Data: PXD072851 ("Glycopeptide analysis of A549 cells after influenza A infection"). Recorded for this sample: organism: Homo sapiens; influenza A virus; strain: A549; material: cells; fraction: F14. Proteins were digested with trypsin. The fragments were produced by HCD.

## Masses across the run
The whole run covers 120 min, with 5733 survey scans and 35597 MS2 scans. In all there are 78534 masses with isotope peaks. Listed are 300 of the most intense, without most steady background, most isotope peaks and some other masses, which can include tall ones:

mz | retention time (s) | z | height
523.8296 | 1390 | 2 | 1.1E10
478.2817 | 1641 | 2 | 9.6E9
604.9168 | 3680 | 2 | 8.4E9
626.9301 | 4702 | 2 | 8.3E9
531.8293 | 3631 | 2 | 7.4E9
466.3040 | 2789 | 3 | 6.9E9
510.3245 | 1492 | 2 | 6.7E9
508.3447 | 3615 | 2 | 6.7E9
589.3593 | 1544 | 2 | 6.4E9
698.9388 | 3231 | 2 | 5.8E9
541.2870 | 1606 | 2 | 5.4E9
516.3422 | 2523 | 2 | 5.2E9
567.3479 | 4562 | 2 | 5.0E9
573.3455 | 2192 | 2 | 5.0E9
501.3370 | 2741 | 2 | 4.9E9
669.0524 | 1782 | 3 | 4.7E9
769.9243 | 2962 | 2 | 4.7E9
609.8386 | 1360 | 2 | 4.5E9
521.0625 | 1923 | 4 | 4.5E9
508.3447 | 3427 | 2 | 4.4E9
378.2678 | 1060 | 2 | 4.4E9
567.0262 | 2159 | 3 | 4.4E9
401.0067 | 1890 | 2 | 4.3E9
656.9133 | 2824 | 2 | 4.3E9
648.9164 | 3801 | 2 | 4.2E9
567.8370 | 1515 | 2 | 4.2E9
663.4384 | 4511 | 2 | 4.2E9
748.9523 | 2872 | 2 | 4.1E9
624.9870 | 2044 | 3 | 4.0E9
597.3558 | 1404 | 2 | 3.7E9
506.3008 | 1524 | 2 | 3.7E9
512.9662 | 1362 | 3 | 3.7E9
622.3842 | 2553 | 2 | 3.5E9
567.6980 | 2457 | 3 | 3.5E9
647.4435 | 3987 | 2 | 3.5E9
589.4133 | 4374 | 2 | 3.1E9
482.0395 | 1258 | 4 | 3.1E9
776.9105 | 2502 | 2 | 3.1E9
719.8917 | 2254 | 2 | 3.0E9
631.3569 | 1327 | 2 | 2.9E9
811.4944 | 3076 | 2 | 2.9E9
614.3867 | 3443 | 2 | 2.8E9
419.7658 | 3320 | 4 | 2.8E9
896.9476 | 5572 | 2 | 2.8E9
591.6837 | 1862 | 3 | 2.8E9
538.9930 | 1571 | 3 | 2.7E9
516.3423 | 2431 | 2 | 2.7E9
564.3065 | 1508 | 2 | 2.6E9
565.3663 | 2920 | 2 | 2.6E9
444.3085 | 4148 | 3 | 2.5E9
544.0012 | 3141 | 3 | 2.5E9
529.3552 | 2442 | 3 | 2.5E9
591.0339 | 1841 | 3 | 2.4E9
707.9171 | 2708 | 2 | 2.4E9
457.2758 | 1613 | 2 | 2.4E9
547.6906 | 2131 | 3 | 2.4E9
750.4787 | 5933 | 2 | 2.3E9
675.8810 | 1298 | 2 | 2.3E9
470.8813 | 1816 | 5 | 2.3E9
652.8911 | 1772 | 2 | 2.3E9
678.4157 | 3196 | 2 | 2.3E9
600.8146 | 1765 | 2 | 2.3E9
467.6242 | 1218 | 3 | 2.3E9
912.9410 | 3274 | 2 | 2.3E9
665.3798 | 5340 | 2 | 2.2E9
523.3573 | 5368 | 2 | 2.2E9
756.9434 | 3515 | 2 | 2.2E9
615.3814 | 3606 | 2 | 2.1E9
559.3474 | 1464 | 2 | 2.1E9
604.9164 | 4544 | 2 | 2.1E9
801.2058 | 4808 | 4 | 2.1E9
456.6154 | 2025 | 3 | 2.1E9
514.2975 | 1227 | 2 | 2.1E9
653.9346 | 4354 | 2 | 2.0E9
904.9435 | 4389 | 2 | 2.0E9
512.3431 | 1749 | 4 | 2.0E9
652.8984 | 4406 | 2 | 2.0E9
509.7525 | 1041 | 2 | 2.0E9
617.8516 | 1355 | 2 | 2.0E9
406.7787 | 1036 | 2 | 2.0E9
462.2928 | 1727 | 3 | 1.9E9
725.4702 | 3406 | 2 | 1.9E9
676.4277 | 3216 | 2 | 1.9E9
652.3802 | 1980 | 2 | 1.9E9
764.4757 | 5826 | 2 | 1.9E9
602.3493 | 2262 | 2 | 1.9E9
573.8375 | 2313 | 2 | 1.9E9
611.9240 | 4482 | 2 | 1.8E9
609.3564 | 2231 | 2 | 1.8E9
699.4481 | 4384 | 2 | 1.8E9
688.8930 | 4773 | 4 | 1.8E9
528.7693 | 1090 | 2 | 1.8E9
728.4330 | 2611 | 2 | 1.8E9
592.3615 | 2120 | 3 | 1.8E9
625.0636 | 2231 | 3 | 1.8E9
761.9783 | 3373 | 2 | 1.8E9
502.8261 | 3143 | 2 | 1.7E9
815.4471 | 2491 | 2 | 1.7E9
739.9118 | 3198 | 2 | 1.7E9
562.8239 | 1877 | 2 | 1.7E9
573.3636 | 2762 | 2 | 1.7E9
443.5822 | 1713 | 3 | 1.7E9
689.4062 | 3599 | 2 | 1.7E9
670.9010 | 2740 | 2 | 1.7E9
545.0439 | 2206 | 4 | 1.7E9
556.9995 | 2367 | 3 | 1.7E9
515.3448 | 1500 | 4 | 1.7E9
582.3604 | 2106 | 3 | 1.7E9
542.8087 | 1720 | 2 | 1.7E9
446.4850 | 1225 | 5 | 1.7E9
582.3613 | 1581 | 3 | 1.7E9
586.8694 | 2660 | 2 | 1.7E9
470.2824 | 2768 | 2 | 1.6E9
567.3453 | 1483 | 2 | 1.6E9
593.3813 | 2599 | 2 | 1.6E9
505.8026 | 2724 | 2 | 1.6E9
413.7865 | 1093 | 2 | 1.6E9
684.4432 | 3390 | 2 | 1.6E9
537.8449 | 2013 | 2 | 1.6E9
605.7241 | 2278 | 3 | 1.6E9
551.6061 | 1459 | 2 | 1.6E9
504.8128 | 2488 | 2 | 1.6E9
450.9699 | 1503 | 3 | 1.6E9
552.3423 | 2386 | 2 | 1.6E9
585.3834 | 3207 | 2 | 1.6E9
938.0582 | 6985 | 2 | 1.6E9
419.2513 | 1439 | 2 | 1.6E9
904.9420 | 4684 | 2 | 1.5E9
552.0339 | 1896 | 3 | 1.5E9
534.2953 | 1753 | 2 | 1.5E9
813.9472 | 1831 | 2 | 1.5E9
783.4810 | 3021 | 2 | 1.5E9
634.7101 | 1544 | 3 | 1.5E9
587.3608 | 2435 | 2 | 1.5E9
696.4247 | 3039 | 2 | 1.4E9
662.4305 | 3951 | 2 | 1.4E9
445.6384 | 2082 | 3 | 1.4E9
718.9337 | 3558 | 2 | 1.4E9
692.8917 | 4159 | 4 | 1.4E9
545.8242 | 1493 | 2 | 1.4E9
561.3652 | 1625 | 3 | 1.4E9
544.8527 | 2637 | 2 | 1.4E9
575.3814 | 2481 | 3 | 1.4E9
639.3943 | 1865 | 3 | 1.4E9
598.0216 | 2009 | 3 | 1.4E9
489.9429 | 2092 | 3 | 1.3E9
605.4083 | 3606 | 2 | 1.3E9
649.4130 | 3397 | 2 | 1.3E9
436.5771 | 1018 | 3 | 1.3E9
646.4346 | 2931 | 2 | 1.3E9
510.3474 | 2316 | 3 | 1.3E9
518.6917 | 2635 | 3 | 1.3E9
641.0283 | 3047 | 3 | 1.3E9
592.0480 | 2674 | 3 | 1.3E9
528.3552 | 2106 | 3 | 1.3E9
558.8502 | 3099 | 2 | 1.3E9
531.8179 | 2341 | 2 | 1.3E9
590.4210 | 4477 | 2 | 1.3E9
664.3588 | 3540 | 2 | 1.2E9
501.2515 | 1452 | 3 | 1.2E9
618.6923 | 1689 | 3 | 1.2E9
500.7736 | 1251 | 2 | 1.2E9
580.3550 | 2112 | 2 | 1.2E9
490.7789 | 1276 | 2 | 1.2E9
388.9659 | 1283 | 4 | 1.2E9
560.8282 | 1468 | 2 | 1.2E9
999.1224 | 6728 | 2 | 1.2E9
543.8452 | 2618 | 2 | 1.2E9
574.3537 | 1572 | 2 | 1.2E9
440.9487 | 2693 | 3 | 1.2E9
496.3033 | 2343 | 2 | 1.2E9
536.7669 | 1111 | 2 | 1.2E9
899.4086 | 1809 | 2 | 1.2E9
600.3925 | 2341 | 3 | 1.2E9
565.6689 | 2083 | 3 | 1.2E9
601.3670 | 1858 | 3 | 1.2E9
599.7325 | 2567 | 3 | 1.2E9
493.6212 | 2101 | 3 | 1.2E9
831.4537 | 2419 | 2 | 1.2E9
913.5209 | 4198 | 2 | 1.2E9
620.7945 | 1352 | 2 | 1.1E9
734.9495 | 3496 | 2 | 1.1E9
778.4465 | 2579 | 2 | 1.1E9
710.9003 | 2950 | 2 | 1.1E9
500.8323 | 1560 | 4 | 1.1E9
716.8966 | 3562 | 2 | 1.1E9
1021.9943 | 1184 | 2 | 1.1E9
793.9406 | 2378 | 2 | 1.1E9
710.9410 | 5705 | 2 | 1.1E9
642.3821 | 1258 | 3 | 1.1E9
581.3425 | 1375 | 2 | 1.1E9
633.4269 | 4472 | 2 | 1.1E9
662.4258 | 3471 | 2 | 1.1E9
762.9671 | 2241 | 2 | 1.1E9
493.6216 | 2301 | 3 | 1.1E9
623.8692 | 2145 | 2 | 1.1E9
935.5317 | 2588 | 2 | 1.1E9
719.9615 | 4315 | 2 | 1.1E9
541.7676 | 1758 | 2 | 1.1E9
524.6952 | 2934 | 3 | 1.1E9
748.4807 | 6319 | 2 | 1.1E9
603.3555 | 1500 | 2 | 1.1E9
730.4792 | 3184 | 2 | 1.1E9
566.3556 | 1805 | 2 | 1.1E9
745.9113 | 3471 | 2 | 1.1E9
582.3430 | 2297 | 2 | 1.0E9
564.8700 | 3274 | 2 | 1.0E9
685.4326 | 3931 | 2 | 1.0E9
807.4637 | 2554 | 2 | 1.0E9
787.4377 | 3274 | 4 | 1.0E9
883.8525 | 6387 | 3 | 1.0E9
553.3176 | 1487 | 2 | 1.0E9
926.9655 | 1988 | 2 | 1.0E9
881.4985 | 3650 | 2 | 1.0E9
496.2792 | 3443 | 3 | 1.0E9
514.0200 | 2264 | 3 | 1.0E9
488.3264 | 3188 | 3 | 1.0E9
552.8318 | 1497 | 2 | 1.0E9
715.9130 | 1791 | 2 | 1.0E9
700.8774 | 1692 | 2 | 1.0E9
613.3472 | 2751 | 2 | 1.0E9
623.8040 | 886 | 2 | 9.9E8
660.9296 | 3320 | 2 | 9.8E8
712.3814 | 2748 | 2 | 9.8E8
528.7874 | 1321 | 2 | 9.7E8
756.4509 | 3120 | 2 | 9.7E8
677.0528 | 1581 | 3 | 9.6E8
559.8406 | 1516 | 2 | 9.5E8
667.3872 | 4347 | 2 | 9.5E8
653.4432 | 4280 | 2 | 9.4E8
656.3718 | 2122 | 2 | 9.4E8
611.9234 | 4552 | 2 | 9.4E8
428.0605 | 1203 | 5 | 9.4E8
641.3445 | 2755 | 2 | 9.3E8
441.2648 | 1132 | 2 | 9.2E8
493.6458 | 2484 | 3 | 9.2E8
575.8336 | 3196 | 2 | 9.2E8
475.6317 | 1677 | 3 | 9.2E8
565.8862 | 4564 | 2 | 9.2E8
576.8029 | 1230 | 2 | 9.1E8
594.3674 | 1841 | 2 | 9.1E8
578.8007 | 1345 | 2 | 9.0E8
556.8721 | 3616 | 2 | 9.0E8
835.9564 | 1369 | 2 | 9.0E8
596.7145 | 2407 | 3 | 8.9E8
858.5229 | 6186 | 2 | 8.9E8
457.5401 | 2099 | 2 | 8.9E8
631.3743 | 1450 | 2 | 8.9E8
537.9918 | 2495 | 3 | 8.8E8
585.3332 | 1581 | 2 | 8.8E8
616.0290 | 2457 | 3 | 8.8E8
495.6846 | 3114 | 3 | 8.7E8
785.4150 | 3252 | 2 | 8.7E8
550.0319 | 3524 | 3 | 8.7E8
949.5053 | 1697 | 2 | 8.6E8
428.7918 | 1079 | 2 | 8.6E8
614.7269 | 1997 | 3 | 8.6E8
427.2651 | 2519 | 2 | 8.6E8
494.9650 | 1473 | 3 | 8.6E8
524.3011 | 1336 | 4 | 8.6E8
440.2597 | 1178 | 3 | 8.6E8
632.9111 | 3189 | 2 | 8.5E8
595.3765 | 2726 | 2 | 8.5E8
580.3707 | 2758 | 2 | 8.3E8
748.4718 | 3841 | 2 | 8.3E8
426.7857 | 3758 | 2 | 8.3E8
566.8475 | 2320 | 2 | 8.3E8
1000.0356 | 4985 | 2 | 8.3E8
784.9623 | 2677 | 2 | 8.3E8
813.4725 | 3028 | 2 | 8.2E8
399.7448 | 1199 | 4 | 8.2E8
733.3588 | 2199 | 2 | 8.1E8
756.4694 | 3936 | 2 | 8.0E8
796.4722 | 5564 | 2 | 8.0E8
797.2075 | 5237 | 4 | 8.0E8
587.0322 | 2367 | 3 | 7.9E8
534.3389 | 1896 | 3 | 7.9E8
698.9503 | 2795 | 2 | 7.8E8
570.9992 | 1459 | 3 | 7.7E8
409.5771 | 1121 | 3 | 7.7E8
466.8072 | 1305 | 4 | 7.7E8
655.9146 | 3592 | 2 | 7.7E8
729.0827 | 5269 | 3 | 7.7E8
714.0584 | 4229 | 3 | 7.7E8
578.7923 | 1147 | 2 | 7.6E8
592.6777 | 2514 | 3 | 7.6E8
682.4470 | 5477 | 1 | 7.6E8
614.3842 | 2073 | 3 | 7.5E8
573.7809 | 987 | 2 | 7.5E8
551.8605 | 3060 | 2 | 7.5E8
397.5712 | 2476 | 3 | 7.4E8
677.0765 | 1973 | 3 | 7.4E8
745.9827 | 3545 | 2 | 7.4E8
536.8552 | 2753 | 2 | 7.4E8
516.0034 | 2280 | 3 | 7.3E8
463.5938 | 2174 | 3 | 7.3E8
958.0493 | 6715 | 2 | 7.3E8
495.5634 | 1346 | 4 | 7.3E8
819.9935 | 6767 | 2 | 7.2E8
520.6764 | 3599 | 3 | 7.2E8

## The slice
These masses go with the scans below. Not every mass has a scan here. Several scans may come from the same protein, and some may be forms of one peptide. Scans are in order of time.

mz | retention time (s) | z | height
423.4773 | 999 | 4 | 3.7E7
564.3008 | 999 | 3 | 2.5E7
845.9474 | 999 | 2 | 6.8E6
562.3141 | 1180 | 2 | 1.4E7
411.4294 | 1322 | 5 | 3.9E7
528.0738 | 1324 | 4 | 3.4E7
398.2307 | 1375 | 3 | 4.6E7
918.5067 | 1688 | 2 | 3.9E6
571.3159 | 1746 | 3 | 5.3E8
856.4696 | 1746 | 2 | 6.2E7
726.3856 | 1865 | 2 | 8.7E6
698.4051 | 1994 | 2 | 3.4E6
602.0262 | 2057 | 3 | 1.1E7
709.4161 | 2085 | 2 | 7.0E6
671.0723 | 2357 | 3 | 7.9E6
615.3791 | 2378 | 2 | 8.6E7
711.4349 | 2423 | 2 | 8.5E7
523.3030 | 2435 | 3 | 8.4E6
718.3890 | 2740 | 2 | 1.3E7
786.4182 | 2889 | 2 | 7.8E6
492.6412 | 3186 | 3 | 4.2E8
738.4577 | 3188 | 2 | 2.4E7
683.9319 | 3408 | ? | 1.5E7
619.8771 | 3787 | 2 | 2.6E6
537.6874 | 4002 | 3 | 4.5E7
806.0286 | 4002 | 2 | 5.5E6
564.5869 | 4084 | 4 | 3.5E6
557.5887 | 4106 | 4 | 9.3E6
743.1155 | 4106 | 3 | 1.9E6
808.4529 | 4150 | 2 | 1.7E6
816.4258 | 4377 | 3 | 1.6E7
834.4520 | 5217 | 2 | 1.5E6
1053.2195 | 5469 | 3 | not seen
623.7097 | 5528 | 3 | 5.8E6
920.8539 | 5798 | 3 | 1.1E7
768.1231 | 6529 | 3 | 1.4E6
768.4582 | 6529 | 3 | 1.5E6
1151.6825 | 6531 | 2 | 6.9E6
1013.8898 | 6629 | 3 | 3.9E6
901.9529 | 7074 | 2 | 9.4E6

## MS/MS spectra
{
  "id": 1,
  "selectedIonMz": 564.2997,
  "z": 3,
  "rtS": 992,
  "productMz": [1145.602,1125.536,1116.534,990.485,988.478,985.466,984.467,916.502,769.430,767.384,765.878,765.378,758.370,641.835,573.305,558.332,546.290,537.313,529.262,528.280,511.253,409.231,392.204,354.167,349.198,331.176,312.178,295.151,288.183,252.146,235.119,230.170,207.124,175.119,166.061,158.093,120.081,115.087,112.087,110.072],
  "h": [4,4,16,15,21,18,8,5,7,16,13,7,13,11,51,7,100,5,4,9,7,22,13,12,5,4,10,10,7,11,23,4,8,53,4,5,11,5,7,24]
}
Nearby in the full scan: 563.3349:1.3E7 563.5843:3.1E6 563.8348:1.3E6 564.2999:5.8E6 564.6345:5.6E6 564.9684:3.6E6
Fragment matches: 110.072 imm H | 112.087 imm R-NH3 | 120.081 imm F | 158.093 y1-NH3 | 175.119 y1 | 207.124 internal HP-CO | 235.119 internal HP | 288.183 b3++ | 295.151 y2-NH3 | 312.178 y2 | 392.204 y3-NH3 | 409.231 y3 | 528.280 y4-H2O | 529.262 y4-NH3 | 546.290 y4 | 558.332 b3-NH3 | 573.305 b9++ | 641.835 b10++ | 758.370 y6 | 769.430 b6-NH3 | 916.502 b7-NH3 | 1116.534 y10 | 1145.602 b9
Top candidate: [TMTpro]-GGRPGGFPDHPHR (confidence 99%)
Protein: Pirin (PIR, O00625)

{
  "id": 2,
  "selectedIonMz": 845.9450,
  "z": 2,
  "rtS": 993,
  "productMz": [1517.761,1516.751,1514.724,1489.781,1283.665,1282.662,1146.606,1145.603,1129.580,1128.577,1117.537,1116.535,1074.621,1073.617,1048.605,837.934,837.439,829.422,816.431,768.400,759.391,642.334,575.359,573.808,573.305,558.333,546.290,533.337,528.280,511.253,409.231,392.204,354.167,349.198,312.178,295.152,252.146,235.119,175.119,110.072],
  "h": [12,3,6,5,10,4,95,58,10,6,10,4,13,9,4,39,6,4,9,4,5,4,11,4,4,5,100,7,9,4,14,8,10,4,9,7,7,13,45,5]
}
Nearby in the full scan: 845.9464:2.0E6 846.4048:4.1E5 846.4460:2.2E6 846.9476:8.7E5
The same neutral mass as scan 1, at another charge and at about the same time. Recurring here: scan 1's b9, b9++, y1, y2, y3, y4 and y10.
Fragment matches: 110.072 imm H | 175.119 y1 | 235.119 internal HP | 295.152 y2-NH3 | 312.178 y2 | 392.204 y3-NH3 | 409.231 y3 | 528.280 y4-H2O | 546.290 y4 | 558.333 b3-NH3 | 573.305 b9++ | 573.808 b9++ isotope | 575.359 b3 | 837.439 p-NH3++ | 1116.535 y10 | 1128.577 b9-NH3 | 1145.603 b9 | 1282.662 b10
Top candidate: [TMTpro]-GGRPGGFPDHPHR (confidence 90%)
Protein: Pirin (PIR, O00625)

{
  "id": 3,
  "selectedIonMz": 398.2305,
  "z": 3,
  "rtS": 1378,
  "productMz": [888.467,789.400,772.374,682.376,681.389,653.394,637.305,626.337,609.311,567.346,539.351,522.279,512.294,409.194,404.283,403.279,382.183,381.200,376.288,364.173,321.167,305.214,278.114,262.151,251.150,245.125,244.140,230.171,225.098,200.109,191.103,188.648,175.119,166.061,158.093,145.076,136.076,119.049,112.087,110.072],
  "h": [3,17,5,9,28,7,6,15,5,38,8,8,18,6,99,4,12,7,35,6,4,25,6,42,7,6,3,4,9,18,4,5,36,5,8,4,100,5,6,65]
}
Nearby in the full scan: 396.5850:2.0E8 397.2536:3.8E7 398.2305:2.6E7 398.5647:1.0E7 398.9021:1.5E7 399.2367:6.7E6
Fragment matches: 110.072 imm H | 112.087 imm R-NH3 | 136.076 imm Y | 158.093 y1-NH3 | 175.119 y1 | 191.103 y3-H2O++ | 200.109 y3++ | 225.098 internal HS | 244.140 y2-H2O | 245.125 y2-NH3 | 251.150 internal IH | 262.151 y2 | 278.114 internal YN | 305.214 cleaved tag | 376.288 a1 | 381.200 y3-H2O | 382.183 y3-NH3 | 404.283 b1 | 512.294 y4 | 539.351 a2 | 567.346 b2 | 609.311 y5-NH3 | 626.337 y5 | 653.394 a3 | 681.389 b3 | 772.374 y6-NH3 | 789.400 y6
Top candidate: [TMTpro]-VYNIHSR (confidence 99%)
Protein: Membrane protein BRI3 (BRI3, O95415)

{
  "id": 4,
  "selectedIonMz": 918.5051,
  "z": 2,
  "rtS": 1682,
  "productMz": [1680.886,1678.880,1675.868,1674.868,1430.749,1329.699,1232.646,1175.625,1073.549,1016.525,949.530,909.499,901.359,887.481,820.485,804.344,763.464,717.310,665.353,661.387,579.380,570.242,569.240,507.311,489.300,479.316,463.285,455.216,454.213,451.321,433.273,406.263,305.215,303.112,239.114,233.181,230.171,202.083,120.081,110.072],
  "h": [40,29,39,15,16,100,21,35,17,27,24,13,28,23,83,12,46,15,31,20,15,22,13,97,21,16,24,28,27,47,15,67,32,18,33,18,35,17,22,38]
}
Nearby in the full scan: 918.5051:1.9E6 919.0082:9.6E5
Fragment matches: 305.215 cleaved tag | 406.263 b1 | 451.321 y1 | 479.316 a2 | 489.300 b2-H2O | 507.311 b2 | 579.380 y2 | 661.387 b4 | 665.353 y10++ | 763.464 y4 | 820.485 y5 | 887.481 b6 | 909.499 p-H2O++ | 949.530 y6 | 1016.525 b7 | 1073.549 b8 | 1175.625 y8 | 1232.646 y9 | 1329.699 y10 | 1430.749 y11
Top candidate: [TMTpro]-TTPGPEEGPSQK[TMTpro] (confidence 99%)
Protein: Proline-rich protein 14 (PRR14, Q9BWN1)

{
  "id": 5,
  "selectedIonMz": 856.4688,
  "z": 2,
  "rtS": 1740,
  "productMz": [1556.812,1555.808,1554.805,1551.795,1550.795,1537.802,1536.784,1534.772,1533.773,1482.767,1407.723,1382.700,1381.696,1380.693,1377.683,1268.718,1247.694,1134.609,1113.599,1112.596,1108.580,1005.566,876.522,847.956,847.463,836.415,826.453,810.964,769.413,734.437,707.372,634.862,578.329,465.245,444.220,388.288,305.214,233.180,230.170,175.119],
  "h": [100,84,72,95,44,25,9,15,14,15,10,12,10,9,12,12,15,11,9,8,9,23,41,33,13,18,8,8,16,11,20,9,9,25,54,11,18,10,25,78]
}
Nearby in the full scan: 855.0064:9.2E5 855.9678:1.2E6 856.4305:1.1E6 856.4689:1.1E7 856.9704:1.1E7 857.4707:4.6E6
Fragment matches: 175.119 y1 | 305.214 cleaved tag | 444.220 y4 | 465.245 b1 | 578.329 b2 | 634.862 b5++ | 707.372 b3 | 769.413 b8++ | 836.415 b4 | 847.463 p-H2O++ | 847.956 p-NH3++ | 876.522 y5 | 1005.566 y6 | 1134.609 y7 | 1247.694 y8 | 1268.718 b5
Top candidate: [TMTpro]-C[Carbamidomethyl]LEEK[TMTpro]PGDR (confidence 99%)
Protein: Large ribosomal subunit protein uL2 (RPL8, P62917)

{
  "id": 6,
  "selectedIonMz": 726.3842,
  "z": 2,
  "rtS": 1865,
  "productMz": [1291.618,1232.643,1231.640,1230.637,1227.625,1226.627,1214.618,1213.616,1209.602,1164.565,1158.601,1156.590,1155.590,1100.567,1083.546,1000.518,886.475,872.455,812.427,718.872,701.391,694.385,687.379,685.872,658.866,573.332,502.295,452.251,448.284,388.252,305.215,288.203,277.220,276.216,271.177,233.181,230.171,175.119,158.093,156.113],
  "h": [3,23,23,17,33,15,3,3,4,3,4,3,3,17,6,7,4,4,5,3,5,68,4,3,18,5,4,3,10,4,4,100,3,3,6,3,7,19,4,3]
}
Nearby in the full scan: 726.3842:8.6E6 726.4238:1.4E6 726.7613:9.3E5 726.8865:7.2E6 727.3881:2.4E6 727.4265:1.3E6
Fragment matches: 158.093 y1-NH3 | 175.119 y1 | 271.177 y2-NH3 | 288.203 y2 | 305.215 cleaved tag | 452.251 b1 | 502.295 b2-CH4SO | 573.332 b3-CH4SO | 687.379 y6 | 694.385 p-CH4SO++ | 701.391 b4-CH4SO | 872.455 b6-CH4SO | 886.475 y8 | 1000.518 y9 | 1100.567 b8-CH4SO | 1164.565 b8
Top candidate: [TMTpro]-M[Oxidation]NAQGNLDLR (confidence 99%)
Protein: Supervillin (SVIL, O95425)

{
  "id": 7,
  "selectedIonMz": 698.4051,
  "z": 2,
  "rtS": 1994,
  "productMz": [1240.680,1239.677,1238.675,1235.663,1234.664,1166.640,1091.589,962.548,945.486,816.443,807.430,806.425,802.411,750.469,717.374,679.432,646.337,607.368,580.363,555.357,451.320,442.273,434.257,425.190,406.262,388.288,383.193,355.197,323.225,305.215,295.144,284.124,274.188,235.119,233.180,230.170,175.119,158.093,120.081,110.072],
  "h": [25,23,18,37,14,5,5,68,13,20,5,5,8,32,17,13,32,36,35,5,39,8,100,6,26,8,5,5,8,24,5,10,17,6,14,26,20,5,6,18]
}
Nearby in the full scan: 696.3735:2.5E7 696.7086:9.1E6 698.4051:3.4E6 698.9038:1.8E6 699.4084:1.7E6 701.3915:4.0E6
Fragment matches: 284.124 internal PDA | 305.215 cleaved tag | 383.193 internal PDAV | 406.262 a1 | 434.257 b1 | 451.320 y1 | 580.363 y2 | 646.337 b3 | 679.432 y3 | 717.374 b4 | 750.469 y4 | 816.443 b5 | 945.486 b6 | 962.548 y6
Top candidate: [TMTpro]-EPDAVEK[TMTpro] (confidence 99%)
Protein: Supervillin (SVIL, O95425)

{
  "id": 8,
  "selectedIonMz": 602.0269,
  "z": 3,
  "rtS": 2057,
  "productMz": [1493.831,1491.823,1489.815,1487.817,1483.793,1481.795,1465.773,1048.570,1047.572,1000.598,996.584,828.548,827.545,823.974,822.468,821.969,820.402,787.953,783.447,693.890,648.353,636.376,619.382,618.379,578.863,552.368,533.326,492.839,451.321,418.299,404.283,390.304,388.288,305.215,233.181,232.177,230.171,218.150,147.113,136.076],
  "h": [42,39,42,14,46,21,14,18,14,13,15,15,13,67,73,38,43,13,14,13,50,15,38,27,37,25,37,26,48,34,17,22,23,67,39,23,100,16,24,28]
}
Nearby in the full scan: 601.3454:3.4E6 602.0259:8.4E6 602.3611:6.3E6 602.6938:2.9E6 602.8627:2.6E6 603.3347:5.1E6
Fragment matches: 305.215 cleaved tag | 390.304 a1 | 418.299 b1 | 451.321 y1 | 492.839 y3++ | 533.326 b2 | 552.368 y2 | 578.863 y5++ | 636.376 y6++ | 648.353 b3 | 693.890 y7++ | 820.402 b5
Top candidate: [TMTpro]-IDDGDK[TMTpro]TK[TMTpro] (confidence 99%)
Protein: eIF5-mimic protein 1 (BZW2, Q9Y6E2)

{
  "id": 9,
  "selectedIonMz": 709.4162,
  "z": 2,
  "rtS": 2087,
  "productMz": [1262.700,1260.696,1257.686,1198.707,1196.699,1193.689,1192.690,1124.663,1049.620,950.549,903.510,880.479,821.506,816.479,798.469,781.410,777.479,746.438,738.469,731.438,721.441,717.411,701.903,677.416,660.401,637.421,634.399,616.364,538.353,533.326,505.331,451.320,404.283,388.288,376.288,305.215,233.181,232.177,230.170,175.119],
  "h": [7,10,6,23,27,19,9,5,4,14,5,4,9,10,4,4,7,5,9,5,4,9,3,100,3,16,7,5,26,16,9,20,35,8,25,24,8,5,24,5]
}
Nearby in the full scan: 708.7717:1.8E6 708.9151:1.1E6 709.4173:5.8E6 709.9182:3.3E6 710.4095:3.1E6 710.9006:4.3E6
Fragment matches: 305.215 cleaved tag | 376.288 a1 | 404.283 b1 | 451.320 y1 | 505.331 a2 | 533.326 b2 | 538.353 y2 | 616.364 b3-CH4SO | 637.421 y3 | 677.416 p-CH4SO++ | 717.411 b4-CH4SO | 721.441 y4-NH3 | 738.469 y4 | 781.410 b4 | 816.479 b5-CH4SO | 821.506 y5-CH4SO | 880.479 b5 | 903.510 b6-CH4SO | 950.549 y6-CH4SO
Top candidate: [TMTpro]-VEM[Oxidation]TVSK[TMTpro] (confidence 99%)
Protein: Queuine tRNA-ribosyltransferase accessory subunit 2 (QTRT2, Q9H974)

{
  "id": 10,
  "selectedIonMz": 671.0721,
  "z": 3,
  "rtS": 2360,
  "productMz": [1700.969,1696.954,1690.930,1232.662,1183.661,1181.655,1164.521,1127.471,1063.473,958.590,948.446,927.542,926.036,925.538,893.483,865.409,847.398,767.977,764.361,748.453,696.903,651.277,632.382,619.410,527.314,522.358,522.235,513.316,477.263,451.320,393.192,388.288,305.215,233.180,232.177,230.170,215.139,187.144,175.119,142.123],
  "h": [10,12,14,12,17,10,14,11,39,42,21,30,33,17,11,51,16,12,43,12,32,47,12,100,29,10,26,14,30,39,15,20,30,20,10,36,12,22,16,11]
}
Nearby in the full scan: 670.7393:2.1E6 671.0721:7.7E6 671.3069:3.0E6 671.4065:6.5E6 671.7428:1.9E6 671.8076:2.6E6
Fragment matches: 305.215 cleaved tag | 451.320 y1 | 477.263 b2 | 522.358 y2 | 527.314 b5++ | 619.410 y3 | 632.382 b7++ | 696.903 b8++ | 748.453 y4 | 767.977 y9++ | 958.590 y6
Top candidate: [TMTpro]-GDGSK[TMTpro]PLEPAK[TMTpro] (confidence 99%)
Protein: E3 ubiquitin-protein ligase MYCBP2 (MYCBP2, O75592)

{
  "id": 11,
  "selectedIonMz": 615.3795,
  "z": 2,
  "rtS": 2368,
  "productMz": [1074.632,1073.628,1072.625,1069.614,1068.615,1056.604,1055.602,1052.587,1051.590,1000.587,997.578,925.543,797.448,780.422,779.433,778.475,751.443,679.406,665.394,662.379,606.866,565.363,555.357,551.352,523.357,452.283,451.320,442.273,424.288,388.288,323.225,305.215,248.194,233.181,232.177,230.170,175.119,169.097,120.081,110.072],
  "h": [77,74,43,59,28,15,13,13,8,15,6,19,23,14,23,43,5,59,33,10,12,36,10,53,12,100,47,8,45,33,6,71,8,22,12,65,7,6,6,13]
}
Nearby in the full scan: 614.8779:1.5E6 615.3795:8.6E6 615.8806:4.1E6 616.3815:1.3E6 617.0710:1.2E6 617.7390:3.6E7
Fragment matches: nothing assigned
Top candidate: no confident match

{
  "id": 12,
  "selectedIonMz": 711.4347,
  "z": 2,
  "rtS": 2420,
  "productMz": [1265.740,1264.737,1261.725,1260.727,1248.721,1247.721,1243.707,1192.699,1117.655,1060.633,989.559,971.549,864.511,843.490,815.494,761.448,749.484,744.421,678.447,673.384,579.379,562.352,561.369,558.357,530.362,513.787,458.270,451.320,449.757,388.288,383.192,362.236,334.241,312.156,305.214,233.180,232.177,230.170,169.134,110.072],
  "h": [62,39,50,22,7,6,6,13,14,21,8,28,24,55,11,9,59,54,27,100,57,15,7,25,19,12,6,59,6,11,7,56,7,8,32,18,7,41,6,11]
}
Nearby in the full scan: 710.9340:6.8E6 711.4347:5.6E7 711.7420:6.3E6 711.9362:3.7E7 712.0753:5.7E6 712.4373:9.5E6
Fragment matches: 305.214 cleaved tag | 312.156 internal PVD | 334.241 a1 | 362.236 b1 | 383.192 internal PVDA | 451.320 y1 | 530.362 a3 | 558.357 b3 | 561.369 y2-H2O | 562.352 y2-NH3 | 579.379 y2 | 673.384 b4 | 678.447 y3 | 744.421 b5 | 749.484 y4 | 815.494 a6 | 843.490 b6 | 864.511 y5 | 971.549 b7 | 1060.633 y7
Top candidate: [TMTpro]-GPVDAVQK[TMTpro] (confidence 99%)
Protein: Plexin-B2 (PLXNB2, O15031)

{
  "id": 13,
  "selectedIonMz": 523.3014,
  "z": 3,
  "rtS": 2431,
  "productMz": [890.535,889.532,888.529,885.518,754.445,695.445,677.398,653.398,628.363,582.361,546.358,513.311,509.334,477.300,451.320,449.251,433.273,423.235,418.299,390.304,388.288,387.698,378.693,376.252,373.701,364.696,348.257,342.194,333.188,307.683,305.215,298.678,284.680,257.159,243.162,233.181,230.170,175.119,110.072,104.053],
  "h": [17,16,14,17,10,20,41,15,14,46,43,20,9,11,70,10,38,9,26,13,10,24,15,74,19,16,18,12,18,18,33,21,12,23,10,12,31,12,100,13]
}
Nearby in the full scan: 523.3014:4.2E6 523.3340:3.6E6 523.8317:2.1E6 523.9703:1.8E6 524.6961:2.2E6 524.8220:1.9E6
Fragment matches: 104.053 imm M | 110.072 imm H | 257.159 b2++ | 298.678 b3-H2O++ | 305.215 cleaved tag | 307.683 b3++ | 348.257 a1 | 376.252 b1 | 378.693 b4-H2O++ | 387.698 b4++ | 451.320 y1 | 513.311 b2 | 582.361 y2 | 695.445 y3
Top candidate: [TMTpro]-AHTC[Carbamidomethyl]VLMK[TMTpro] (confidence 95%)
Protein: E3 ubiquitin-protein ligase MYCBP2 (MYCBP2, O75592)

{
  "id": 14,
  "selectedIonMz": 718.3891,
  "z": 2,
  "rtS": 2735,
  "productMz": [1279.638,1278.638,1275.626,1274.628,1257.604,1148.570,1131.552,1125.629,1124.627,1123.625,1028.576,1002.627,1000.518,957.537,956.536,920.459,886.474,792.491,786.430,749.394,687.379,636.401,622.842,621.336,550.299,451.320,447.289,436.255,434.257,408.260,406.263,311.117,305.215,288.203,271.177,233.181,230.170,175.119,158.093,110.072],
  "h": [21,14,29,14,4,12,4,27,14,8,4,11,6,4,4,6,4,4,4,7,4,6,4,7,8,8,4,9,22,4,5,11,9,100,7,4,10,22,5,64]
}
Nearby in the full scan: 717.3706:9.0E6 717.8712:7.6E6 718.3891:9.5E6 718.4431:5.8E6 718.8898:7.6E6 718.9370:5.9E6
Compared with scan 6, the neutral mass is about 15.99 Da lighter. Shared peaks include scan 6's y1, y2, y6, y8 and y9. Moved by the same mass: scan 6's b1 to 436.255, b8 to 1148.570.
Fragment matches: 158.093 y1-NH3 | 175.119 y1 | 271.177 y2-NH3 | 288.203 y2 | 305.215 cleaved tag | 408.260 a1 | 436.255 b1 | 550.299 b2 | 621.336 b3 | 687.379 y6 | 749.394 b4 | 886.474 y8 | 920.459 b6 | 1000.518 y9 | 1131.552 b8-NH3 | 1148.570 b8
Top candidate: [TMTpro]-MNAQGNLDLR (confidence 99%)
Protein: Supervillin (SVIL, O95425)

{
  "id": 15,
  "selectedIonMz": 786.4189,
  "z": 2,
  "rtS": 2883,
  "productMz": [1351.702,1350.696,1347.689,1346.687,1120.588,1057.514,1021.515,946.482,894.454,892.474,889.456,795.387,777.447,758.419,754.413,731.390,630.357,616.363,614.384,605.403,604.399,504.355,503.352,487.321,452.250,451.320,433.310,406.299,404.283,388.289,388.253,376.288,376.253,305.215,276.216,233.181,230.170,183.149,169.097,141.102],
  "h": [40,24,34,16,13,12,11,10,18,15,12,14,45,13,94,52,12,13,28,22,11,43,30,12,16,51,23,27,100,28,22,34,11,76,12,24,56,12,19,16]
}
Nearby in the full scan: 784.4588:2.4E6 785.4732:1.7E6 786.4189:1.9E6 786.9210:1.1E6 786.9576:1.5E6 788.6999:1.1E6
Fragment matches: 305.215 cleaved tag | 433.310 y1-H2O | 451.320 y1 | 452.250 b1 | 487.321 b2-CH4SO | 614.384 y2 | 616.363 b3-CH4SO | 731.390 b4-CH4SO | 754.413 p-CH4SO++ | 777.447 y3 | 795.387 b4 | 892.474 y4 | 894.454 b5-CH4SO | 1021.515 y5 | 1057.514 b6-CH4SO | 1120.588 y6
Top candidate: [TMTpro]-M[Oxidation]VEDYYK[TMTpro] (confidence 99%)
Protein: Plexin-B2 (PLXNB2, O15031)

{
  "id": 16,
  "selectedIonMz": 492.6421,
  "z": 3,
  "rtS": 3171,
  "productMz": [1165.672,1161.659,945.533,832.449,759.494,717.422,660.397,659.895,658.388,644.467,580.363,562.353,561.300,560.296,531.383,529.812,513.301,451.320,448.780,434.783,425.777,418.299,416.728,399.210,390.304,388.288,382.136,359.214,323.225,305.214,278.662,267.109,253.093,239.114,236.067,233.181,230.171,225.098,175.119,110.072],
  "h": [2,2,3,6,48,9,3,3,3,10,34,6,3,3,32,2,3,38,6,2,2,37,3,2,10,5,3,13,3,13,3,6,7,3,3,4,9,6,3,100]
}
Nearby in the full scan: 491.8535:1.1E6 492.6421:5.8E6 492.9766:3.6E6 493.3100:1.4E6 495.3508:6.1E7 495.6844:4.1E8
Fragment matches: 110.072 imm H | 225.098 internal DH-CO | 239.114 internal HE-CO | 253.093 internal DH | 267.109 internal HE | 305.214 cleaved tag | 359.214 y3++ | 382.136 internal DHE | 390.304 a1 | 416.728 y4++ | 418.299 b1 | 448.780 b5++ | 451.320 y1 | 513.301 b6++ | 529.812 y6++ | 531.383 b2 | 562.353 y2-H2O | 580.363 y2 | 644.467 b3 | 717.422 y3 | 759.494 b4 | 832.449 y4 | 945.533 y5
Top candidate: [TMTpro]-ILLDHEK[TMTpro] (confidence 99%)
Protein: Arginine--tRNA ligase, cytoplasmic (RARS1, P54136)

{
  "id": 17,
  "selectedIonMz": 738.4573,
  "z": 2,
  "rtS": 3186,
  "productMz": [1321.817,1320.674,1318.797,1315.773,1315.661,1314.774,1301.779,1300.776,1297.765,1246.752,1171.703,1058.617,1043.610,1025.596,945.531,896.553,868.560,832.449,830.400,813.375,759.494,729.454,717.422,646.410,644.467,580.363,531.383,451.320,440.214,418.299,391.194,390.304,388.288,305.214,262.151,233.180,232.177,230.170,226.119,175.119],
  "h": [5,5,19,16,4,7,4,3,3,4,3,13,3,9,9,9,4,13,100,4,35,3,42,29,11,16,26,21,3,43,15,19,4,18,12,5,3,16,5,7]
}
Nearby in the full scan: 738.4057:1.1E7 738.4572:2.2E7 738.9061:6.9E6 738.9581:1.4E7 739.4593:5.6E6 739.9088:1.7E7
Same neutral mass as scan 16, in a different charge state and at about the same time. Recurring here: that scan's b2, b3, b4, y1, y2, y3, y4 and y5.
Fragment matches: 305.214 cleaved tag | 390.304 a1 | 418.299 b1 | 451.320 y1 | 531.383 b2 | 580.363 y2 | 644.467 b3 | 717.422 y3 | 729.454 p-H2O++ | 759.494 b4 | 832.449 y4 | 868.560 a5 | 896.553 b5 | 945.531 y5 | 1025.596 b6 | 1058.617 y6
Top candidate: [TMTpro]-ILLDHEK[TMTpro] (confidence 99%)
Protein: Arginine--tRNA ligase, cytoplasmic (RARS1, P54136)

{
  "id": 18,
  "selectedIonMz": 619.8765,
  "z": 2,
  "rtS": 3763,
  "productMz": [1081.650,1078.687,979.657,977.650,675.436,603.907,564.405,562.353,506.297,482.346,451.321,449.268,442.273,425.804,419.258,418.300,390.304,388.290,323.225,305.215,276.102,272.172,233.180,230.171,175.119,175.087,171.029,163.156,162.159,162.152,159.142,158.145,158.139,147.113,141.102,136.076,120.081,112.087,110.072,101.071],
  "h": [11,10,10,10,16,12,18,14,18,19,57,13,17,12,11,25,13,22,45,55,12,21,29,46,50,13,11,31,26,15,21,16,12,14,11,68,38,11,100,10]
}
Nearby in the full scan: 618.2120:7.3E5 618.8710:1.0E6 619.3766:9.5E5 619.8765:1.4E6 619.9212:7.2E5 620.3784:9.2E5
Fragment matches: nothing assigned
Top candidate: unidentified

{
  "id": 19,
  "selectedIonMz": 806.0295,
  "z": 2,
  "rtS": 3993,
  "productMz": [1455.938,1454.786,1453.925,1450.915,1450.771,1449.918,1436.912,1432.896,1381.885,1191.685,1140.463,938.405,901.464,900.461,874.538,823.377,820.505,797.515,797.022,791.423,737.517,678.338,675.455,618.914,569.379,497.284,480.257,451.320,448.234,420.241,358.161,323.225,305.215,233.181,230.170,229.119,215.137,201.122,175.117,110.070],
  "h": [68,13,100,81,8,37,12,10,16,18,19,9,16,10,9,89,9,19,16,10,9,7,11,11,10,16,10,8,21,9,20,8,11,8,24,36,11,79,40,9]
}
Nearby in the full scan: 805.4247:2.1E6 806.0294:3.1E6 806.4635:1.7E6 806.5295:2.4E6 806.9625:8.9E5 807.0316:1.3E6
Fragment matches: 175.117 y1 | 305.215 cleaved tag | 569.379 b5++ | 618.914 b6++ | 675.455 b7++ | 737.517 b1 | 797.022 p-H2O++ | 797.515 p-NH3++ | 874.538 y8
Top candidate: [TMTpro]-K[TMTpro]VTLSVLSR (confidence 90%)
Protein: Pirin (PIR, O00625)

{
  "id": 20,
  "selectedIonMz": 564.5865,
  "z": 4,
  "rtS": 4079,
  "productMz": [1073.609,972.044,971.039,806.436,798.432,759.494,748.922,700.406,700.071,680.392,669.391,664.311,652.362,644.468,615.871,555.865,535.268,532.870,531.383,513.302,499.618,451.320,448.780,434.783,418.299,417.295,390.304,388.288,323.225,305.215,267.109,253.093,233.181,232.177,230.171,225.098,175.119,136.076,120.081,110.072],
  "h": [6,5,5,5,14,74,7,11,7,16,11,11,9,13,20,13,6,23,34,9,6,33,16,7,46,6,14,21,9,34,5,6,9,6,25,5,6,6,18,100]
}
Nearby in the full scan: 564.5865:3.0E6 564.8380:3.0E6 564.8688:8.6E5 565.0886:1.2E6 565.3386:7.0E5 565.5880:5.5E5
Compared with scan 16, the neutral mass is about 779.41 Da heavier. The peaks in common include scan 16's b1, b2, b3, b4, b5++, b6++ and y1. Moved by the same mass, divided by the ion's charge: scan 16's y3++ to 748.922 (y6++ here), y4++ to 806.436 (y7++ here).
Fragment matches: 110.072 imm H | 225.098 internal DH-CO | 253.093 internal DH | 267.109 internal HE | 305.215 cleaved tag | 390.304 a1 | 418.299 b1 | 448.780 b5++ | 451.320 y1 | 499.618 y6+++ | 513.302 b6++ | 531.383 b2 | 615.871 y4++ | 644.468 b3 | 652.362 y2-NH3 | 669.391 y2 | 680.392 y5++ | 748.922 y6++ | 759.494 b4 | 798.432 y3 | 806.436 y7++
Top candidate: [TMTpro]-ILLDHEK[TMTpro]EW[Dioxidation]K[TMTpro] (confidence 90%)
Protein: Arginine--tRNA ligase, cytoplasmic (RARS1, P54136)

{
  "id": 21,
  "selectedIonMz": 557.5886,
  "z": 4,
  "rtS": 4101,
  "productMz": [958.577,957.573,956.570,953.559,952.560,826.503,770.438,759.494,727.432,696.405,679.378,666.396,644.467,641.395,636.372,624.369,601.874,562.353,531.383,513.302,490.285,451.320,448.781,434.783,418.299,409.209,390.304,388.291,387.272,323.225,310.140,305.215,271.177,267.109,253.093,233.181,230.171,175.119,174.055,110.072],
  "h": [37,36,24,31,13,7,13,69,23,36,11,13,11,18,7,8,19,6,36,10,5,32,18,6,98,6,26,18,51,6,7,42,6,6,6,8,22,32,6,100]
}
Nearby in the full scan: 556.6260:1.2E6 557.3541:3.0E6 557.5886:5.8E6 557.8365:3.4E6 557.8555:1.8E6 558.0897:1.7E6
Compared with scan 20, the neutral mass is about 27.99 Da lighter. The peaks in common include scan 20's b1, b2, b3, b4, b5++, b6++ and y1. Shifted by that mass, divided by the ion's charge: that scan's y2 to 641.395, y3 to 770.438, y4++ to 601.874, y5++ to 666.396, y6+++ to 490.285.
Fragment matches: 110.072 imm H | 253.093 internal DH | 267.109 internal HE | 305.215 cleaved tag | 390.304 a1 | 418.299 b1 | 448.781 b5++ | 451.320 y1 | 490.285 y6+++ | 513.302 b6++ | 531.383 b2 | 562.353 internal EK[TMTpro] | 601.874 y4++ | 624.369 y2-NH3 | 641.395 y2 | 644.467 b3 | 666.396 y5++ | 759.494 b4 | 770.438 y3
Top candidate: [TMTpro]-ILLDHEK[TMTpro]EW[Trp->Kynurenin]K[TMTpro] (confidence 90%)
Protein: Arginine--tRNA ligase, cytoplasmic (RARS1, P54136)

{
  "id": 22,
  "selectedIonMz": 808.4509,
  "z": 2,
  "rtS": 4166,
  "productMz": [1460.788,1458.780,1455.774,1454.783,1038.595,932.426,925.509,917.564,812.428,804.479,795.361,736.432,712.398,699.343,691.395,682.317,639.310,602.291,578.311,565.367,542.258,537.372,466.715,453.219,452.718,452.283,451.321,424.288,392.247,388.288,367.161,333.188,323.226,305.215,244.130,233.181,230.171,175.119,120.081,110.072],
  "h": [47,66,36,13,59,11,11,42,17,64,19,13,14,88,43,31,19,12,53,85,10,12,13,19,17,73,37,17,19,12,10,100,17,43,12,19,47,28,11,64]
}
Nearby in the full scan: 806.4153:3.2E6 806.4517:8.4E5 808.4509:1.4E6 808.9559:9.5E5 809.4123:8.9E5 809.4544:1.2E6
Fragment matches: 175.119 y1 | 305.215 cleaved tag | 333.188 y3 | 367.161 internal PPGD | 392.247 b1 | 578.311 b3 | 602.291 y6 | 682.317 y7-NH3 | 691.395 b4 | 699.343 y7 | 804.479 b5 | 812.428 y8 | 917.564 b6 | 925.509 y9 | 1038.595 y10
Top candidate: [TMTpro]-SADLLLPPGDTGR (confidence 99%)
Protein: Ankyrin repeat and SAM domain-containing protein 1A (ANKS1A, Q92625)

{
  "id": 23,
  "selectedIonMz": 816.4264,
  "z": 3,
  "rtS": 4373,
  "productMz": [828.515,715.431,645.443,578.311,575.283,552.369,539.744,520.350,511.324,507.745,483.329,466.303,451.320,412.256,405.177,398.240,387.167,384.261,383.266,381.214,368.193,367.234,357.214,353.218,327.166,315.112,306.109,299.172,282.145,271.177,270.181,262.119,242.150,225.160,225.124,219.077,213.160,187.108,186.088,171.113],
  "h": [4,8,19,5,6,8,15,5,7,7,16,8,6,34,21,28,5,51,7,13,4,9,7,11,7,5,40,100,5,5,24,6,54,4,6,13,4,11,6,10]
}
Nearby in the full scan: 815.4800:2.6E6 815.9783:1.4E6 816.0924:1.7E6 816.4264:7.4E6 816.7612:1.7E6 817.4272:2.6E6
Fragment matches: 451.320 y1 | 539.744 b7++ | 552.369 y2 | 578.311 b3 | 715.431 y3 | 828.515 y4
Top candidate: [TMTpro]-TGDHTM[Oxidation]DIPGC[Carbamidomethyl]LLYTK[TMTpro] as its M+1 isotope (confidence 80%)
Protein: Queuine tRNA-ribosyltransferase accessory subunit 2 (QTRT2, Q9H974), if the peptide is right

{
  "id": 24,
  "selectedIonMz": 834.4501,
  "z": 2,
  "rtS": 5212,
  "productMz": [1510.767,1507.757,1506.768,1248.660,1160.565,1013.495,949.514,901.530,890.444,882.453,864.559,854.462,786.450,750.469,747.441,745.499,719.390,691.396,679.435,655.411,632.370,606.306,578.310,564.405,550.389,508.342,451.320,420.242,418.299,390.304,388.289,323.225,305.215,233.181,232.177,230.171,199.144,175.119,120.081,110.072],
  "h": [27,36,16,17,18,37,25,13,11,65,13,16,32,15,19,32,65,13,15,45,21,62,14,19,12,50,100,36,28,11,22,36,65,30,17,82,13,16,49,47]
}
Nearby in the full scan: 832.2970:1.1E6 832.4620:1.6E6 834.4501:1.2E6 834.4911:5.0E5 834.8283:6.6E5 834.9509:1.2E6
Fragment matches: 120.081 imm F | 305.215 cleaved tag | 420.242 b1 | 451.320 y1 | 508.342 y2 | 578.310 a3 | 606.306 b3 | 655.411 y3 | 691.396 a4 | 719.390 b4 | 786.450 y4 | 854.462 a5 | 882.453 b5 | 949.514 y5 | 1013.495 b6 | 1160.565 b7 | 1248.660 y8
Top candidate: [TMTpro]-DGELYMFGK[TMTpro] (confidence 99%)
Protein: E3 ubiquitin-protein ligase MYCBP2 (MYCBP2, O75592)

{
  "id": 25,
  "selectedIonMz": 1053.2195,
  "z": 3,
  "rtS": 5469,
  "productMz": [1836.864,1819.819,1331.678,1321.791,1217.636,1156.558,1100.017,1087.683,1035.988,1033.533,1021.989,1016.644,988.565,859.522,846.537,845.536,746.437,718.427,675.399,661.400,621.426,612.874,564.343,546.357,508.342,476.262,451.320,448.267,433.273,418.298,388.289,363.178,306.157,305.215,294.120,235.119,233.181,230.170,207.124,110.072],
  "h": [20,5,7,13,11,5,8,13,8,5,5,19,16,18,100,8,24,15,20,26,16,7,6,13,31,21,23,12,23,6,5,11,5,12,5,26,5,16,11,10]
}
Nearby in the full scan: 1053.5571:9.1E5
Fragment matches: 110.072 imm H | 207.124 internal PH-CO | 235.119 internal PH | 305.215 cleaved tag | 306.157 internal PHA | 363.178 internal PHAG | 433.273 b1 | 451.320 y1 | 476.262 internal PHAGL | 508.342 y2 | 546.357 b2 | 612.874 y9++ | 621.426 y3 | 661.400 y10++ | 675.399 b3 | 746.437 b4 | 846.537 y5 | 859.522 b5 | 988.565 b6 | 1016.644 y7 | 1035.988 b15++ | 1087.683 y8 | 1100.017 b17++ | 1156.558 b18++ | 1217.636 b8 | 1321.791 y10 | 1331.678 b9 | 1819.819 b13-NH3 | 1836.864 b13
Top candidate: [TMTpro]-QLEALENDNFQDDPHAGLPQLGK[TMTpro] (confidence 99%)
Protein: Zinc finger HIT domain-containing protein 1 (ZNHIT1, O43257)

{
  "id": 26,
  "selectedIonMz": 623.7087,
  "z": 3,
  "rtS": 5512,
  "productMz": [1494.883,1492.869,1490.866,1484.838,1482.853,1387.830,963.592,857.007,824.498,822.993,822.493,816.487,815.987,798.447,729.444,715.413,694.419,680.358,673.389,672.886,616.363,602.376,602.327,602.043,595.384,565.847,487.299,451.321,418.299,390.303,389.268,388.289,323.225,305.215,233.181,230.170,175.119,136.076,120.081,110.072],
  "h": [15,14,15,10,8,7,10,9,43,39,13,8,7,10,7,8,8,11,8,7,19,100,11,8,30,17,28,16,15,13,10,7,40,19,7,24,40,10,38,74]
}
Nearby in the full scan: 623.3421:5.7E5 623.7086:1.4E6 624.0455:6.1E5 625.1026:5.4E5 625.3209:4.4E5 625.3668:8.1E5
Fragment matches: 175.119 y1 | 305.215 cleaved tag | 389.268 y4++ | 390.303 a1 | 418.299 b1 | 595.384 y8++ | 602.376 p-CH4SO+++ | 616.363 b3-CH4SO | 680.358 b3 | 729.444 b4-CH4SO | 963.592 y6 | 1387.830 y10-CH4SO
Top candidate: [TMTpro]-LM[Oxidation]DLLGEGLK[TMTpro]R (confidence 95%)
Protein: Arginine--tRNA ligase, cytoplasmic (RARS1, P54136)

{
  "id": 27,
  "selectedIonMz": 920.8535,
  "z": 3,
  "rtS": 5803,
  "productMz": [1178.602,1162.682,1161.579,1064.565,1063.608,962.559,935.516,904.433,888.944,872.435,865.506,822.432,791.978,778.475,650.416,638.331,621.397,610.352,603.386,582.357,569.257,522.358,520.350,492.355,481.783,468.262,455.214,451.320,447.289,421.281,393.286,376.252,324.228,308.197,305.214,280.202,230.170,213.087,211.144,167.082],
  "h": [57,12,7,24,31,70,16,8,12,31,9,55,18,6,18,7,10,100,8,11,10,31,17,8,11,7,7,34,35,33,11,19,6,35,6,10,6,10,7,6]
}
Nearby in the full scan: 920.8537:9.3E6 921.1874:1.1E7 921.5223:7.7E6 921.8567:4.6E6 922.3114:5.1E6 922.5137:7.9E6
Fragment matches: 211.144 internal PL | 213.087 internal PD | 305.214 cleaved tag | 308.197 internal PPL | 324.228 internal PLL | 376.252 b1 | 421.281 internal PPLL | 447.289 b2 | 451.320 y1 | 455.214 internal PDLE | 481.783 y6++ | 520.350 internal PPLLV | 522.358 y2 | 569.257 internal PDLEN | 582.357 a3 | 610.352 b3 | 621.397 internal PPLLVT | 650.416 y3 | 778.475 y4 | 791.978 y12++ | 822.432 b5 | 865.506 y5 | 935.516 b6 | 962.559 y6 | 1063.608 y7 | 1064.565 b7 | 1161.579 b8-NH3 | 1162.682 y8 | 1178.602 b8
Top candidate: [TMTpro]-AAYPDLENPPLLVTPSQQAK[TMTpro] (confidence 99%)
Protein: Arginine--tRNA ligase, cytoplasmic (RARS1, P54136)

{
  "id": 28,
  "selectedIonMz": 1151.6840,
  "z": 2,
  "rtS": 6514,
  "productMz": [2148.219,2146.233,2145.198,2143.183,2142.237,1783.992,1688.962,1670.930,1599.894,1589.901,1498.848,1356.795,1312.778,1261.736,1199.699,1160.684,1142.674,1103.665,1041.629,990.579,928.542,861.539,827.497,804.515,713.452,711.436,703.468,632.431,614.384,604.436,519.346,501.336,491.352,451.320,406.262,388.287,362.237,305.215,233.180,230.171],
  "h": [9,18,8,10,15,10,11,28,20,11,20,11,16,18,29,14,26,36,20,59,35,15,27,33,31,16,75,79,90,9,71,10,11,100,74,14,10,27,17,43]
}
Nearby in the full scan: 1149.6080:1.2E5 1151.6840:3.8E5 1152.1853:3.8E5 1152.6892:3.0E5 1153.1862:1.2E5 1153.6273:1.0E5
Fragment matches: 305.215 cleaved tag | 406.262 b1 | 451.320 y1 | 491.352 a2 | 501.336 b2-H2O | 519.346 b2 | 604.436 a3 | 614.384 y2 | 632.431 b3 | 703.468 b4 | 713.452 y3 | 804.515 b5 | 827.497 y4 | 861.539 b6 | 928.542 y5 | 990.579 b7 | 1041.629 y6 | 1103.665 b8 | 1142.674 y7 | 1160.684 b9 | 1199.699 y8 | 1261.736 b10 | 1312.778 y9 | 1356.795 b11-H2O | 1498.848 y11 | 1589.901 b13 | 1599.894 y12 | 1670.930 y13 | 1688.962 b14
Top candidate: [TMTpro]-TILATGELGTLTNVYK[TMTpro] (confidence 99%)
Protein: Deoxyribose-phosphate aldolase (DERA, Q9Y315)

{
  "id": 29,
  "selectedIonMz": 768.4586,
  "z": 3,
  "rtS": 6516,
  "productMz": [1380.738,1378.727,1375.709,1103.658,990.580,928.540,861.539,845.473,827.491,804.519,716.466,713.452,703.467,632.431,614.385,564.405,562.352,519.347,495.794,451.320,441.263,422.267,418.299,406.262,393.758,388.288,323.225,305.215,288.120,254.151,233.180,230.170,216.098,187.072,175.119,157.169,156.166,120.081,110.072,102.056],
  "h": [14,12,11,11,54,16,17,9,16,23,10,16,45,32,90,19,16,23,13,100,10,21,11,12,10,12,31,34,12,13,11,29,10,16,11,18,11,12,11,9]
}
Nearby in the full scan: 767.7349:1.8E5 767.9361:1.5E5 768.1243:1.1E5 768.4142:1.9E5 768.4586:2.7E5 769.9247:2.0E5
Fragment matches: 102.056 imm E | 187.072 internal GE | 216.098 internal TN | 288.120 internal TGE | 305.215 cleaved tag | 406.262 b1 | 451.320 y1 | 519.347 b2 | 614.385 y2 | 632.431 b3 | 703.467 b4 | 713.452 y3 | 804.519 b5 | 827.491 y4 | 861.539 b6 | 928.540 y5 | 990.580 b7 | 1103.658 b8
Top candidate: [TMTpro]-TILATGELGTLTNVYK[TMTpro] as its M+1 isotope (confidence 99%)
Protein: Deoxyribose-phosphate aldolase (DERA, Q9Y315)

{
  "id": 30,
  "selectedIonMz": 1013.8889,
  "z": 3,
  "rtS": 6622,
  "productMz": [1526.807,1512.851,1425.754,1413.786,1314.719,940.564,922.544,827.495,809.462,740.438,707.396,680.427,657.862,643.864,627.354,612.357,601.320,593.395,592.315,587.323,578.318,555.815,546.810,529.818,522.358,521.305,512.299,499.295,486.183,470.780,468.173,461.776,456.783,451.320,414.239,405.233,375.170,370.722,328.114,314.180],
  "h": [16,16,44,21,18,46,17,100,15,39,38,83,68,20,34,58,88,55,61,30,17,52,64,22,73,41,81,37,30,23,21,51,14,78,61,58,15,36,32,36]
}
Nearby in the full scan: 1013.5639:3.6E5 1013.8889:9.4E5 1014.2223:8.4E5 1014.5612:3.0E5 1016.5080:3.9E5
Fragment matches: 314.180 b3++ | 328.114 internal PDD | 370.722 b4++ | 375.170 internal ITC[Carbamidomethyl] | 405.233 b5-H2O++ | 414.239 b5++ | 451.320 y1 | 461.776 b6-H2O++ | 470.780 b6++ | 486.183 internal PDDSA | 499.295 b2 | 512.299 b7-H2O++ | 521.305 b7++ | 522.358 y2 | 592.315 b8-H2O++ | 593.395 y3 | 601.320 b8++ | 627.354 b3 | 657.862 b9++ | 680.427 y4 | 707.396 b10++ | 740.438 b4 | 809.462 b5-H2O | 827.495 y5 | 922.544 b6-H2O | 1314.719 b9 | 1413.786 b10 | 1425.754 y11 | 1512.851 b11 | 1526.807 y12
Top candidate: [TMTpro]-GHQLSITC[Carbamidomethyl]LVVTPDDSAIFSAAK[TMTpro] as its M+1 isotope (confidence 99%)
Protein: U3 small nucleolar RNA-interacting protein 2 (RRP9, O43818)

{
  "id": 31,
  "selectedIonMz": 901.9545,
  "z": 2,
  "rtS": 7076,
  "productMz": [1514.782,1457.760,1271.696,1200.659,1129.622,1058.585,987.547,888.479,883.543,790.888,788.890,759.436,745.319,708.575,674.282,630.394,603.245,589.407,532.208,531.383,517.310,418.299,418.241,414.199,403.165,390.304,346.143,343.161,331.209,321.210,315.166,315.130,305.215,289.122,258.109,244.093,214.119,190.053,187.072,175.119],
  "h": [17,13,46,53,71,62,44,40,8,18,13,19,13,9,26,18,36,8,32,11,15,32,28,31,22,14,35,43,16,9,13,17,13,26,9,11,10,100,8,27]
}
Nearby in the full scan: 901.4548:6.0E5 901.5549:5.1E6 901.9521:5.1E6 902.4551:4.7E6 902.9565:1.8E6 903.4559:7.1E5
Fragment matches: 175.119 y1 | 187.072 internal GE | 190.053 b1 | 214.119 internal VGG | 244.093 internal GGE | 258.109 internal GEA | 289.122 b2 | 315.130 internal GGEA | 331.209 y3 | 343.161 internal VGGE | 346.143 b3 | 403.165 b4 | 418.241 y4 | 517.310 y5 | 532.208 b5 | 603.245 b6 | 630.394 y6 | 674.282 b7 | 745.319 b8 | 759.436 y7 | 888.479 y8 | 987.547 y9 | 1058.585 y10 | 1129.622 y11 | 1200.659 y12 | 1271.696 y13 | 1457.760 y15 | 1514.782 y16
Top candidate: [Acetyl]-M[Oxidation]VGGEAAAAVEELVSGVR (confidence 99%)
Protein: CDKN2AIP N-terminal-like protein (CDKN2AIPNL, Q96HQ2)

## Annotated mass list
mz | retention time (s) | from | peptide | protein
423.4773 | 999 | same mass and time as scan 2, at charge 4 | [TMTpro]-GGRPGGFPDHPHR | PIR
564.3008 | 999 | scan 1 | [TMTpro]-GGRPGGFPDHPHR | PIR
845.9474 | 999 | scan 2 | [TMTpro]-GGRPGGFPDHPHR | PIR
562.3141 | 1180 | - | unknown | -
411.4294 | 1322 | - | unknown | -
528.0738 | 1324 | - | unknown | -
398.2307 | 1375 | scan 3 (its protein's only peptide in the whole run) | [TMTpro]-VYNIHSR | BRI3 (rests on one peptide)
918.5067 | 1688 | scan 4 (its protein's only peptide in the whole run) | [TMTpro]-TTPGPEEGPSQK[TMTpro] | PRR14 (rests on one peptide)
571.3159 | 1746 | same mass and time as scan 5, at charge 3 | [TMTpro]-C[Carbamidomethyl]LEEK[TMTpro]PGDR | RPL8
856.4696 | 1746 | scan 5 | [TMTpro]-C[Carbamidomethyl]LEEK[TMTpro]PGDR | RPL8
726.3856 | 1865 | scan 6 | [TMTpro]-M[Oxidation]NAQGNLDLR | SVIL
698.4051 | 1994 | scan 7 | [TMTpro]-EPDAVEK[TMTpro] | SVIL
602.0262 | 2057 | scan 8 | [TMTpro]-IDDGDK[TMTpro]TK[TMTpro] | BZW2
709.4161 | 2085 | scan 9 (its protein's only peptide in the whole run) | [TMTpro]-VEM[Oxidation]TVSK[TMTpro] | QTRT2 (rests on one peptide)
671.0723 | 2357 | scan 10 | [TMTpro]-GDGSK[TMTpro]PLEPAK[TMTpro] | MYCBP2
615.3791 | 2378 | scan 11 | unknown | -
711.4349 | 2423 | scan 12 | [TMTpro]-GPVDAVQK[TMTpro] | PLXNB2
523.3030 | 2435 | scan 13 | [TMTpro]-AHTC[Carbamidomethyl]VLMK[TMTpro] | MYCBP2
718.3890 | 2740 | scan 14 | [TMTpro]-MNAQGNLDLR | SVIL
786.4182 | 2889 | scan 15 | [TMTpro]-M[Oxidation]VEDYYK[TMTpro] | PLXNB2
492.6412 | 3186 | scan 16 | [TMTpro]-ILLDHEK[TMTpro] | RARS1
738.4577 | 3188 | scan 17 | [TMTpro]-ILLDHEK[TMTpro] | RARS1
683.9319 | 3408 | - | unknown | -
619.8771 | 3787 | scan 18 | unknown | -
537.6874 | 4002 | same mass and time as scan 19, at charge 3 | [TMTpro]-K[TMTpro]VTLSVLSR | PIR
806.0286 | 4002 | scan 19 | [TMTpro]-K[TMTpro]VTLSVLSR | PIR
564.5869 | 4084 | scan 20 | [TMTpro]-ILLDHEK[TMTpro]EW[Dioxidation]K[TMTpro] | RARS1
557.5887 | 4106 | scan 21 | [TMTpro]-ILLDHEK[TMTpro]EW[Trp->Kynurenin]K[TMTpro] | RARS1
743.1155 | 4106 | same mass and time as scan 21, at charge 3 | [TMTpro]-ILLDHEK[TMTpro]EW[Trp->Kynurenin]K[TMTpro] | RARS1
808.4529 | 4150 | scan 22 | [TMTpro]-SADLLLPPGDTGR | ANKS1A
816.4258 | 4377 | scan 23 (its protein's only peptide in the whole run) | [TMTpro]-TGDHTM[Oxidation]DIPGC[Carbamidomethyl]LLYTK[TMTpro] as its M+1 isotope (uncertain) | QTRT2, if the peptide is right (rests on one peptide)
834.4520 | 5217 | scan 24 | [TMTpro]-DGELYMFGK[TMTpro] | MYCBP2
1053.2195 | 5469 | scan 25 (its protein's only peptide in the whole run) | [TMTpro]-QLEALENDNFQDDPHAGLPQLGK[TMTpro] | ZNHIT1 (rests on one peptide)
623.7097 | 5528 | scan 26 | [TMTpro]-LM[Oxidation]DLLGEGLK[TMTpro]R | RARS1
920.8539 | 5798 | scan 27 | [TMTpro]-AAYPDLENPPLLVTPSQQAK[TMTpro] | RARS1
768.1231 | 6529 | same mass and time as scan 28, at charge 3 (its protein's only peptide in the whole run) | [TMTpro]-TILATGELGTLTNVYK[TMTpro] | DERA (rests on one peptide)
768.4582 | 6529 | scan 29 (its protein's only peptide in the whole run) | [TMTpro]-TILATGELGTLTNVYK[TMTpro] as its M+1 isotope | DERA (rests on one peptide)
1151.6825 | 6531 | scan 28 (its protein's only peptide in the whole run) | [TMTpro]-TILATGELGTLTNVYK[TMTpro] | DERA (rests on one peptide)
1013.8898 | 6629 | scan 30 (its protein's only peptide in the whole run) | [TMTpro]-GHQLSITC[Carbamidomethyl]LVVTPDDSAIFSAAK[TMTpro] as its M+1 isotope | RRP9 (rests on one peptide)
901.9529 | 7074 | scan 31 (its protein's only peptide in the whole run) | [Acetyl]-M[Oxidation]VGGEAAAAVEELVSGVR | CDKN2AIPNL (rests on one peptide)

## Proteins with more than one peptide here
- Scans 1, 2 and 19: 2 peptides of Pirin (PIR, O00625). These scans cover residues 6-14 and 47-59 of its 290 residues.
- Scans 6, 7 and 14: 2 peptides of Supervillin (SVIL, O95425). These scans cover residues 142-148 and 1023-1032 of its 2214 residues.
- Scans 10, 13 and 24: 3 peptides of E3 ubiquitin-protein ligase MYCBP2 (MYCBP2, O75592). These scans cover residues 656-664, 691-698 and 3010-3020 of its 4678 residues.
- Scans 12 and 15: 2 peptides of Plexin-B2 (PLXNB2, O15031). These scans cover residues 1435-1442 and 1751-1757 of its 1838 residues.
- Scans 16, 17, 20, 21, 26 and 27: 4 peptides of Arginine--tRNA ligase, cytoplasmic (RARS1, P54136). These scans cover residues 90-109, 462-472 and 564-573 of its 660 residues.